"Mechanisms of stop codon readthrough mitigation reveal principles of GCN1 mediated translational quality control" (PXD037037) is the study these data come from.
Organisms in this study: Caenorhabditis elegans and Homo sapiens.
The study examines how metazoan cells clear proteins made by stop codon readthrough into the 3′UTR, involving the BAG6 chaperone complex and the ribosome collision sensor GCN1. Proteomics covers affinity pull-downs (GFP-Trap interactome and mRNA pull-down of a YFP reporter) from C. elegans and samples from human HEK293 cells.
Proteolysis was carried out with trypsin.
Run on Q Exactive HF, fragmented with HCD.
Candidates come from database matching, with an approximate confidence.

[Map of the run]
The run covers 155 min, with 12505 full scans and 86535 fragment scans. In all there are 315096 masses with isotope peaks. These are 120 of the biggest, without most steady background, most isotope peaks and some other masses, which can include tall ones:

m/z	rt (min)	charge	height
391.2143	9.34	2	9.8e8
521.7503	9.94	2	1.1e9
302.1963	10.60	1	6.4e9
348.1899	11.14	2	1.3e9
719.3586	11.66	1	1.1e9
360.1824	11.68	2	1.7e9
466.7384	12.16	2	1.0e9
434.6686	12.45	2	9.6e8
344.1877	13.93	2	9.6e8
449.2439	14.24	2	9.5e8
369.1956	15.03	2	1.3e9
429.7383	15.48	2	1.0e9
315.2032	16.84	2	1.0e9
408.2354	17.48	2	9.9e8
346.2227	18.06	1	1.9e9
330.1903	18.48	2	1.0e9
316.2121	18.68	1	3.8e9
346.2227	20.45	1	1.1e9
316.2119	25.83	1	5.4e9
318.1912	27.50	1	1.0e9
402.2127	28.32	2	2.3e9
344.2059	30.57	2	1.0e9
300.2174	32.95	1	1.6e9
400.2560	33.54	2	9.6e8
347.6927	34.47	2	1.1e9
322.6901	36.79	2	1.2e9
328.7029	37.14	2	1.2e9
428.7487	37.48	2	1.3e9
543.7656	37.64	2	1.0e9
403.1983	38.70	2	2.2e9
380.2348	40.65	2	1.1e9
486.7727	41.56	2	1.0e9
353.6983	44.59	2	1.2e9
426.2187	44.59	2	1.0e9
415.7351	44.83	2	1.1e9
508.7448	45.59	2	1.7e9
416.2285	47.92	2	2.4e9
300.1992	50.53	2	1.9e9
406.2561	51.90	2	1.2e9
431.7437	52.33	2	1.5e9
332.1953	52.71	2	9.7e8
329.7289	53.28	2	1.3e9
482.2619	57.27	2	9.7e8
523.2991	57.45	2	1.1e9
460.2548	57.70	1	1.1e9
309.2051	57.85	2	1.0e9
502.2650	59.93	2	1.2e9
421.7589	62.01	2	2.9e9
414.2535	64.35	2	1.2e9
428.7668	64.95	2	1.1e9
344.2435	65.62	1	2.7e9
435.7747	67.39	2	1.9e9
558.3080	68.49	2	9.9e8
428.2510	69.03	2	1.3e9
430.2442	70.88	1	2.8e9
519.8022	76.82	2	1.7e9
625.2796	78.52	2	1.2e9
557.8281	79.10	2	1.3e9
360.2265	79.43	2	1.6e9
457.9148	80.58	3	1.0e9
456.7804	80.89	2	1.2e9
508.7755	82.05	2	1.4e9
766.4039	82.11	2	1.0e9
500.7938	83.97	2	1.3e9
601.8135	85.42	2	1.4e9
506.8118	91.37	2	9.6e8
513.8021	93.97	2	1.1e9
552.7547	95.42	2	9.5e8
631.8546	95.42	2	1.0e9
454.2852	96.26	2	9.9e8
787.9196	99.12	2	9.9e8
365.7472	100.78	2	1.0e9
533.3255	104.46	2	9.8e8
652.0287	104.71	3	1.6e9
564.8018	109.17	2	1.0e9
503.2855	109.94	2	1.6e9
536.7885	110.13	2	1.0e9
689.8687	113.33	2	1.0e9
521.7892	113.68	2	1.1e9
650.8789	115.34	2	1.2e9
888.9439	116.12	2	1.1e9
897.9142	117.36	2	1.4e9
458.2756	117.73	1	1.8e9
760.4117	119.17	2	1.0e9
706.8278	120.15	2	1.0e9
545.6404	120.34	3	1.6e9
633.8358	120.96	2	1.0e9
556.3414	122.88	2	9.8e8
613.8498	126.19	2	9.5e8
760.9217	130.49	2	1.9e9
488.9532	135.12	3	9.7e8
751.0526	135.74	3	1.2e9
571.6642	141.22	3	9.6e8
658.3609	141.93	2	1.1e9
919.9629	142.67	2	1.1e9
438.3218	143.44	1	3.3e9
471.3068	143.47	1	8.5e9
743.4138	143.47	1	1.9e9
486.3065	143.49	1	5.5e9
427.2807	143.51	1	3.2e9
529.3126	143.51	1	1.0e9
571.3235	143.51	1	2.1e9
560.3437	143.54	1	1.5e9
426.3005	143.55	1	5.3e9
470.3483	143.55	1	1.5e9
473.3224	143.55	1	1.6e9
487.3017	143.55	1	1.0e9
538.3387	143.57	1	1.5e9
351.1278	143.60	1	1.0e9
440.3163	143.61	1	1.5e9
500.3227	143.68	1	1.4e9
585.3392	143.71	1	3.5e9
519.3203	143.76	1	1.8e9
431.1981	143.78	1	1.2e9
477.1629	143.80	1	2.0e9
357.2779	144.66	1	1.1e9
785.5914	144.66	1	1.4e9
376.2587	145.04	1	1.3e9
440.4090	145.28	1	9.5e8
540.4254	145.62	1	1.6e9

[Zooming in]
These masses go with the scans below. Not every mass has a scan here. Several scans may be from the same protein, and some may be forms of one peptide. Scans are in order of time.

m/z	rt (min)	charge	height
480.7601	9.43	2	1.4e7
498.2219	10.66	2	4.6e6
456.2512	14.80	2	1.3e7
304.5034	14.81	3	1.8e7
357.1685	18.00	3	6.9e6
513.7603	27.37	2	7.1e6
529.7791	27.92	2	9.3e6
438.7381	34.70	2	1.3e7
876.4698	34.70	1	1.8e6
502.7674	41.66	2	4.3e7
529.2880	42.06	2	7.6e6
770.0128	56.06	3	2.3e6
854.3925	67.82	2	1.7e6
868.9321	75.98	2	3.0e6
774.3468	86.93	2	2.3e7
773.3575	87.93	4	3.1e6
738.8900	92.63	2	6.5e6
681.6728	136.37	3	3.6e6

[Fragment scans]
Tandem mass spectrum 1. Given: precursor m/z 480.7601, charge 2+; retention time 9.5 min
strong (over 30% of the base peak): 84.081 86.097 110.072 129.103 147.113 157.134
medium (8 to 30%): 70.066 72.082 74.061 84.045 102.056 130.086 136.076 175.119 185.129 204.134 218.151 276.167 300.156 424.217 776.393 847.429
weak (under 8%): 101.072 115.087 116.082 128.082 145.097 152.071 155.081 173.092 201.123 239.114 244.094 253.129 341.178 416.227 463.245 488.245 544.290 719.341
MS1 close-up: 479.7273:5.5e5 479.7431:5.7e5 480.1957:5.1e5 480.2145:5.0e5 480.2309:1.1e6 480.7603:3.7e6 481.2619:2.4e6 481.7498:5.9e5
Matched peaks: 147.113: y1; 204.134: y2; 776.393: y7; 847.429: y8; 424.217: y8^2; 185.129: b2; 129.103: y1-H2O; 130.086: y1-NH3; 157.134: a2; 74.061: immonium T; 84.045: immonium E-H2O; 84.081: immonium K-NH3; 86.097: immonium L/I; 102.056: immonium E
Peptide call: IAADRETGK (firm, 98%)
Source protein: F-actin-capping protein subunit beta (cap-2, P34686)

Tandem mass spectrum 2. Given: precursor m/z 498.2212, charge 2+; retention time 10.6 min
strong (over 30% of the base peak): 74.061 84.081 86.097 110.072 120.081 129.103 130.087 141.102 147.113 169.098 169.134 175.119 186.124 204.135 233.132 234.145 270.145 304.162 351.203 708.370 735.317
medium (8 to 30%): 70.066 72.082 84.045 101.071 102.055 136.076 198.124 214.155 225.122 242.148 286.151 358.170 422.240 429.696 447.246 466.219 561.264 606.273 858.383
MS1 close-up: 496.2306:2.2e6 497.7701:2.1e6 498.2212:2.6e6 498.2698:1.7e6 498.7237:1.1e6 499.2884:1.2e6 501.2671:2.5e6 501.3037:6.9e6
Matched peaks: 147.113: y1; 234.145: y2; 606.273: y5; 735.317: y6; 129.103: y1-H2O; 130.087: y1-NH3; 233.132: a2; 466.219: p-CH4SO^2; 84.045: immonium E-H2O; 84.081: immonium K-NH3; 86.097: immonium L/I; 101.071: immonium Q; 102.055: immonium E
Peptide call: M[+15.9949]IEDQESK (firm, 99%)
Source protein: F-actin-capping protein subunit beta (cap-2, P34686)

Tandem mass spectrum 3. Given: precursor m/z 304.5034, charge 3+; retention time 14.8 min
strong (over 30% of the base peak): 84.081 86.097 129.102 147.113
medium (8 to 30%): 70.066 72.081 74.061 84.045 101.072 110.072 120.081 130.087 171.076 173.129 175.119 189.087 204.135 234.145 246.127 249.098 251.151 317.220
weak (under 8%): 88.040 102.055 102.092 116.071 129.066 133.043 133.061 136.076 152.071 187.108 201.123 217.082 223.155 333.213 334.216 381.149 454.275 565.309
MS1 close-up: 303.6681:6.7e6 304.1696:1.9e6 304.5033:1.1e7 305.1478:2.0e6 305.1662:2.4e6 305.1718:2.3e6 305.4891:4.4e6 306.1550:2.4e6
Matched peaks: 147.113: y1; 74.061: y1^2; 204.135: y2; 317.220: y3; 454.275: y4; 129.102: y1-H2O; 130.087: y1-NH3; 187.108: y2-NH3; 565.309: y5-NH3; 189.087: int. TD-CO; 217.082: int. TD; 223.155: int. HL-CO; 251.151: int. HL; 84.045: immonium Q-NH3; 84.081: immonium K-NH3; 86.097: immonium L/I; 88.040: immonium D; 101.072: immonium Q; 110.072: immonium H
Peptide call: LTDQHLGK (firm, 99%)
Source protein: Myosin-1 (myo-1, P02567)

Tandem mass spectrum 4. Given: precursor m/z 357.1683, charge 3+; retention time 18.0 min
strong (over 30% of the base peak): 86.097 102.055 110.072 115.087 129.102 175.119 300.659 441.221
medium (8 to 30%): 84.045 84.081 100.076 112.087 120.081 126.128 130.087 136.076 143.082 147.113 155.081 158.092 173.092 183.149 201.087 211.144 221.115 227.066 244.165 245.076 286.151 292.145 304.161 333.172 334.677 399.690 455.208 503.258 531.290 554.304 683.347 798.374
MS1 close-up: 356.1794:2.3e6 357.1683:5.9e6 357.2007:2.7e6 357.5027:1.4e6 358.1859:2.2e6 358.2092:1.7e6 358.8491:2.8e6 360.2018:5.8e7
Matched peaks: 175.119: y1; 304.161: y2; 441.221: y3; 221.115: y3^2; 554.304: y4; 683.347: y5; 798.374: y6; 399.690: y6^2; 143.082: b2; 158.092: y1-NH3; 286.151: y2-H2O; 333.172: y5-H2O^2; 455.208: y7-H2O^2; 115.087: a2; 173.092: int. AE-CO; 201.087: int. AE; 227.066: int. ED-H2O; 245.076: int. ED; 84.045: immonium E-H2O; 86.097: immonium L/I; 102.055: immonium E; 110.072: immonium H; 112.087: immonium R-NH3
Peptide call: AAEDELHER (firm, 99%)
Source protein: Myosin-1 (myo-1, P02567)

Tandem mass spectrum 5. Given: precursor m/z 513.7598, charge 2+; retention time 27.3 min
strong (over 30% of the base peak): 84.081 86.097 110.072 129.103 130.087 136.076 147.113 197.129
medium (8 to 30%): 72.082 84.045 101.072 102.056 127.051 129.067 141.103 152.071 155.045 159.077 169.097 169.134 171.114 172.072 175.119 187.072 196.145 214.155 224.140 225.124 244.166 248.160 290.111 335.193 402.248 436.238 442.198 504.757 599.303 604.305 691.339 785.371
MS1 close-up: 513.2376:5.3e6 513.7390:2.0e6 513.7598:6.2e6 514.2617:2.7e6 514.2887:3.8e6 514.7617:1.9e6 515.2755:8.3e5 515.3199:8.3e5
Matched peaks: 147.113: y1; 248.160: y2; 335.193: y3; 436.238: y4; 599.303: y5; 785.371: y7; 129.103: y1-H2O; 130.087: y1-NH3; 224.140: b2-H2O; 225.124: b2-NH3; 101.072: a1; 214.155: a2; 504.757: p-H2O^2; 159.077: int. GE-CO; 171.114: int. IG; 187.072: int. GE; 84.045: immonium E-H2O; 84.081: immonium K-NH3; 86.097: immonium L/I; 102.056: immonium E; 136.076: immonium Y
Peptide call: QIGEYTSTK (firm, 99%)
Source protein: Myosin-1 (myo-1, P02567)

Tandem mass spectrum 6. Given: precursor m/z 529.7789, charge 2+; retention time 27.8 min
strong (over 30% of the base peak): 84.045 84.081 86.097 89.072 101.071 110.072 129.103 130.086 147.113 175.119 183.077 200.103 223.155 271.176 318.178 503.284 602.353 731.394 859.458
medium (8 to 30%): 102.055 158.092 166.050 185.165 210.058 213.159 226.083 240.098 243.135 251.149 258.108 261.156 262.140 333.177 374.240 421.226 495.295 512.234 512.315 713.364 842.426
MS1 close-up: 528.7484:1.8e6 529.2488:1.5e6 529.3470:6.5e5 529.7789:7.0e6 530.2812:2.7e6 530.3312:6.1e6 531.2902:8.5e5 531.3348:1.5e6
Matched peaks: 147.113: y1; 374.240: y3; 503.284: y4; 602.353: y5; 731.394: y6; 859.458: y7; 200.103: b2; 129.103: y1-H2O; 130.086: y1-NH3; 842.426: y7-NH3; 421.226: y7-H2O^2; 183.077: b2-NH3; 84.045: immonium E-H2O; 84.081: immonium K-NH3; 86.097: immonium L/I; 101.071: immonium Q; 102.055: immonium E
Peptide call: AQQEVENLK (firm, 99%)
Source protein: Myosin-1 (myo-1, P02567)

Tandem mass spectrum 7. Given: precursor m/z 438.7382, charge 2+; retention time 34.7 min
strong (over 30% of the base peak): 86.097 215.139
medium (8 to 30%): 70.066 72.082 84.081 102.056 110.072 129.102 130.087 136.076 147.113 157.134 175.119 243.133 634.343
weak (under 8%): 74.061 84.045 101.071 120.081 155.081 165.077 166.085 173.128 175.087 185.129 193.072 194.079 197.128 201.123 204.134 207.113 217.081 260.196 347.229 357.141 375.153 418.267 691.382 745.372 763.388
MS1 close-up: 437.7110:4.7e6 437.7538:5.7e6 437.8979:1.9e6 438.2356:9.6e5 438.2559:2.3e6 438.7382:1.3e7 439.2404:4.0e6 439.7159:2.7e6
Matched peaks: 147.113: y1; 260.196: y2; 347.229: y3; 418.267: y4; 634.343: y6; 763.388: y7; 243.133: b2; 129.102: y1-H2O; 130.087: y1-NH3; 201.123: y4-NH3^2; 745.372: y7-H2O; 215.139: a2; 217.081: int. TD; 375.153: int. TDAS; 74.061: immonium T; 84.045: immonium E-H2O; 84.081: immonium K-NH3; 86.097: immonium L/I; 102.056: immonium E
Peptide call: LETDASLK (firm, 99%)
Source protein: Myosin-1 (myo-1, P02567)

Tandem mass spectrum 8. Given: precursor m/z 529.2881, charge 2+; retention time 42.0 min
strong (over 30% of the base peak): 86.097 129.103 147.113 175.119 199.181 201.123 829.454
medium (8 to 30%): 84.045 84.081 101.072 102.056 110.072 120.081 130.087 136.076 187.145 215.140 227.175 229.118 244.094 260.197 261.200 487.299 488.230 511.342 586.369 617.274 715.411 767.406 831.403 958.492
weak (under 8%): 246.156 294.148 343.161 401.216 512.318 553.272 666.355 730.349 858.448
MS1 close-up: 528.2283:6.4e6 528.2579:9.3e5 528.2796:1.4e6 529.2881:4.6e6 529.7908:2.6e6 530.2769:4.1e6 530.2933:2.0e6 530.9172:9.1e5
Matched peaks: 175.119: y1; 246.156: y2; 487.299: y4; 586.369: y5; 715.411: y6; 829.454: y7; 958.492: y8; 229.118: b2; 343.161: b3; 201.123: a2; 244.094: int. EN; 84.045: immonium E-H2O; 86.097: immonium L/I; 101.072: immonium Q; 102.056: immonium E
Peptide call: VENEVQIAR (firm, 99%)
Source protein: Myosin-1 (myo-1, P02567)

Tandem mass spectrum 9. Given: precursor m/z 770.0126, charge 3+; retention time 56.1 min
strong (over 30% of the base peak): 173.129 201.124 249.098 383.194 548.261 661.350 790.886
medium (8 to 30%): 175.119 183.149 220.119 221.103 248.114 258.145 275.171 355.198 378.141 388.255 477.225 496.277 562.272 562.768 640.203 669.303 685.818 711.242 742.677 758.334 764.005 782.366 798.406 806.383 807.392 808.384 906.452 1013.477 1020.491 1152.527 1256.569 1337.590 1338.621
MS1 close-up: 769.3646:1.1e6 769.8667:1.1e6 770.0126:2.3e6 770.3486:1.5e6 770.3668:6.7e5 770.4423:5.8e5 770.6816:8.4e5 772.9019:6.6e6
Matched peaks: 175.119: y1; 477.225: y4; 548.261: y5; 661.350: y6; 798.406: y7; 685.818: y12^2; 790.886: y14^2; 562.272: y10-H2O^2; 562.768: y10-NH3^2; 782.366: y14-NH3^2; 248.114: b2-H2O; 249.098: b2-NH3; 378.141: b3-NH3; 640.203: b5-NH3; 711.242: b6-NH3; 764.005: p-H2O^3
Peptide call: QHEM[+15.9949]DAPINDQNTHLANMGR (good, 90%)
Source protein: F-actin-capping protein subunit beta (cap-2, P34686)

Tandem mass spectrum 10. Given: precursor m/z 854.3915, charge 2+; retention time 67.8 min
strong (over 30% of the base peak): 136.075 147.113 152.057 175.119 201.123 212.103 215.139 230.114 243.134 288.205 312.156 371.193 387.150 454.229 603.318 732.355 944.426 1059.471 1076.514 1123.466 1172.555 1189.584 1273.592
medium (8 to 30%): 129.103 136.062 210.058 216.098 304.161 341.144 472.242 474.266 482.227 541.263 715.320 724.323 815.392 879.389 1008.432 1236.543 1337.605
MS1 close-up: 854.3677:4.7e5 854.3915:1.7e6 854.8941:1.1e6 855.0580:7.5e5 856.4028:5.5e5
Matched peaks: 175.119: y1; 304.161: y2; 474.266: y4; 603.318: y5; 732.355: y6; 879.389: y7; 1008.432: y8; 1123.466: y9; 1236.543: y10; 1337.605: y11; 243.134: b2; 371.193: b3; 472.242: b4; 715.320: y6-NH3; 815.392: y7-CH4SO; 1273.592: y11-CH4SO; 724.323: y12-H2O^2; 454.229: b4-H2O; 215.139: a2; 212.103: int. QT-H2O; 230.114: int. QT
Peptide call: LEQTLDEM[+15.9949]EEAVER (firm, 99%)
Source protein: Myosin-1 (myo-1, P02567)

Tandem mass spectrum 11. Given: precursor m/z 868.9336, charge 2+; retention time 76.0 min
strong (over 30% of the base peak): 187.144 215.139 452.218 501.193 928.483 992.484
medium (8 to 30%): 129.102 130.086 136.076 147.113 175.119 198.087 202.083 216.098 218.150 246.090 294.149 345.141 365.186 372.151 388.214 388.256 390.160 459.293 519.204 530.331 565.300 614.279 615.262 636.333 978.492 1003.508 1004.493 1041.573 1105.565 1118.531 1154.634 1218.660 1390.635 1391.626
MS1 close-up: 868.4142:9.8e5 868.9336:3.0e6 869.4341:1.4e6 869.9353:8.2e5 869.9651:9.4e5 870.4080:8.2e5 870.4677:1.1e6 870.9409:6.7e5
Matched peaks: 147.113: y1; 294.149: y2; 365.186: y3; 452.218: y4; 565.300: y5; 636.333: y6; 992.484: y10; 1105.565: y11; 1218.660: y12; 390.160: b4; 519.204: b5; 129.102: y1-H2O; 130.086: y1-NH3; 928.483: y10-CH4SO; 1041.573: y11-CH4SO; 372.151: b4-H2O; 501.193: b5-H2O; 614.279: b6-H2O; 615.262: b6-NH3; 345.141: int. NTE
Peptide call: SSNTELIGNNAALSAM[+15.9949]K (firm, 99%)
Source protein: Myosin-1 (myo-1, P02567)

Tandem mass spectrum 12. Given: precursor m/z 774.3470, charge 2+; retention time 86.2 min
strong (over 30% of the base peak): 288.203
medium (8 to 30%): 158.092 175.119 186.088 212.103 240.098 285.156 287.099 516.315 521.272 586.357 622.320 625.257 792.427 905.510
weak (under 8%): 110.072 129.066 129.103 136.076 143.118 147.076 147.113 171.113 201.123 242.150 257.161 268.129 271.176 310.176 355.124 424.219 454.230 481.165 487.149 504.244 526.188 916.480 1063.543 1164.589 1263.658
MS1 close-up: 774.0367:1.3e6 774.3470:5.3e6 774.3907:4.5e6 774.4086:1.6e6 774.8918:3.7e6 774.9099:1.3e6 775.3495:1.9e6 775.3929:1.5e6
Matched peaks: 175.119: y1; 158.092: y1-NH3; 136.076: immonium Y
Peptide call: M[+15.9949]EIEANAAFESYR isolated at M+1 (speculative, 25%) / EQSPYWAGHSEQK isolated at M+1 (speculative, 15%)
The evidence is split between these peptides.
Source protein: F-actin-capping protein subunit beta (cap-2, P34686), if the peptide is right

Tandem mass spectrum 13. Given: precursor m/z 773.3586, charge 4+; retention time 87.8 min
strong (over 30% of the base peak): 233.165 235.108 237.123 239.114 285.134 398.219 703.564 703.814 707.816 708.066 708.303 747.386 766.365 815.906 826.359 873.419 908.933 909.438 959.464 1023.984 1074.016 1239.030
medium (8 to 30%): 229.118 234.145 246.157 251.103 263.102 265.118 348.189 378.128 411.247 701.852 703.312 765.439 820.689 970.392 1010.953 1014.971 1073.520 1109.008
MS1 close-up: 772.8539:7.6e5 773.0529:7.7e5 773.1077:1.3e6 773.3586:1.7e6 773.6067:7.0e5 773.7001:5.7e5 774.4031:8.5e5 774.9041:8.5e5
Matched peaks: no assignments
Peptide call: none found

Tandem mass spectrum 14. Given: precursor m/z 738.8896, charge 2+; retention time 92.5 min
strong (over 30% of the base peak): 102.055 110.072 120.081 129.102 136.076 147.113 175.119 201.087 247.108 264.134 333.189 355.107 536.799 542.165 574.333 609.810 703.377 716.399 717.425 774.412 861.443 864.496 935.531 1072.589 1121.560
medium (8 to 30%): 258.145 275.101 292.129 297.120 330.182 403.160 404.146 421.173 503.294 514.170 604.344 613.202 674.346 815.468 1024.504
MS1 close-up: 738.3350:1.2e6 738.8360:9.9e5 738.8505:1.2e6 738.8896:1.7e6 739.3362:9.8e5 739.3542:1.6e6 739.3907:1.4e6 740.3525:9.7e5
Matched peaks: 147.113: y1; 716.399: y6; 815.468: y7; 292.129: b2; 421.173: b3; 129.102: y1-H2O; 258.145: y2-NH3; 275.101: b2-NH3; 403.160: b3-H2O; 404.146: b3-NH3; 264.134: a2; 102.055: immonium E; 136.076: immonium Y
Peptide call: QYEIQVAELQQK (good, 90%)
Source protein: Myosin-1 (myo-1, P02567)
Probably mixed in: DC[+57.0215]EHAFINTLTR (2+, m/z 738.85): 175.119: y1; 542.165: b4; 604.344: y5; 613.202: b5; 717.425: y6; 864.496: y7; 935.531: y8; 1072.589: y9

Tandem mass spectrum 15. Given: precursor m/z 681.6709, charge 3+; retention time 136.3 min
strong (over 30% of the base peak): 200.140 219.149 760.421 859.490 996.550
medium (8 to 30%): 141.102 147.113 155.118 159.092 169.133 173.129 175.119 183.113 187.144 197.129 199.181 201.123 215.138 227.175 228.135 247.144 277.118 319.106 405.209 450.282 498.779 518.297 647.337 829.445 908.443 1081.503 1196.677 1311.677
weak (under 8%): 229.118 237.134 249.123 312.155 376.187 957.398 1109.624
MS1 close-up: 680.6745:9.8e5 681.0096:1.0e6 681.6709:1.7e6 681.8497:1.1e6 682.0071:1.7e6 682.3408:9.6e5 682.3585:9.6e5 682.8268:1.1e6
Matched peaks: 175.119: y1; 405.209: y3; 518.297: y4; 647.337: y5; 760.421: y6; 859.490: y7; 996.550: y8; 498.779: y8^2; 1109.624: y9; 1196.677: y10; 908.443: y15^2; 228.135: b2; 312.155: b3-NH3; 200.140: a2; 173.129: int. SI-CO; 183.113: int. SI-H2O; 187.144: int. IT-CO; 197.129: int. IT-H2O; 201.123: int. SI; 215.138: int. IT; 237.134: int. HV; 319.106: int. TGC[+57.0215]; 159.092: immonium W
Peptide call: NITGC[+57.0215]WDSIHVIEITER (firm, 99%)
Source protein: F-actin-capping protein subunit beta (cap-2, P34686)

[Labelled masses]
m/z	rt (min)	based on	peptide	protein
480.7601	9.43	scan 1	IAADRETGK	cap-2
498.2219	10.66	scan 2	M[+15.9949]IEDQESK	cap-2
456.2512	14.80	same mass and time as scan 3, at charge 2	LTDQHLGK	myo-1
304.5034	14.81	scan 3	LTDQHLGK	myo-1
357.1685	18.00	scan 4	AAEDELHER	myo-1
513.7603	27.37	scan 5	QIGEYTSTK	myo-1
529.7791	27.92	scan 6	AQQEVENLK	myo-1
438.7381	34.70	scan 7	LETDASLK	myo-1
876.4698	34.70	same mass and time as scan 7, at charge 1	LETDASLK	myo-1
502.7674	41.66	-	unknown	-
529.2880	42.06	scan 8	VENEVQIAR	myo-1
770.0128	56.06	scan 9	QHEM[+15.9949]DAPINDQNTHLANMGR	cap-2
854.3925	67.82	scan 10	LEQTLDEM[+15.9949]EEAVER	myo-1
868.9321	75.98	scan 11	SSNTELIGNNAALSAM[+15.9949]K	myo-1
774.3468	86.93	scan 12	M[+15.9949]EIEANAAFESYR isolated at M+1 (only a guess)	cap-2, if the peptide is right
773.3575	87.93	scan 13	unknown	-
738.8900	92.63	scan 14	QYEIQVAELQQK	myo-1
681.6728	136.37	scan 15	NITGC[+57.0215]WDSIHVIEITER	cap-2

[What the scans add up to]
- Scans 1, 2, 9 and 15: 4 peptides of F-actin-capping protein subunit beta (cap-2, P34686). These scans cover residues 49-57, 144-160 and 195-222 of its 270 residues. Scan 12 may belong here too.
- Scans 3, 4, 5, 6, 7, 8, 10, 11 and 14: 9 peptides of Myosin-1 (myo-1, P02567). These scans cover residues 551-558, 950-958, 1034-1047, 1081-1088, 1258-1269, 1276-1284, 1325-1333, 1718-1734 and 1737-1745 of its 1938 residues.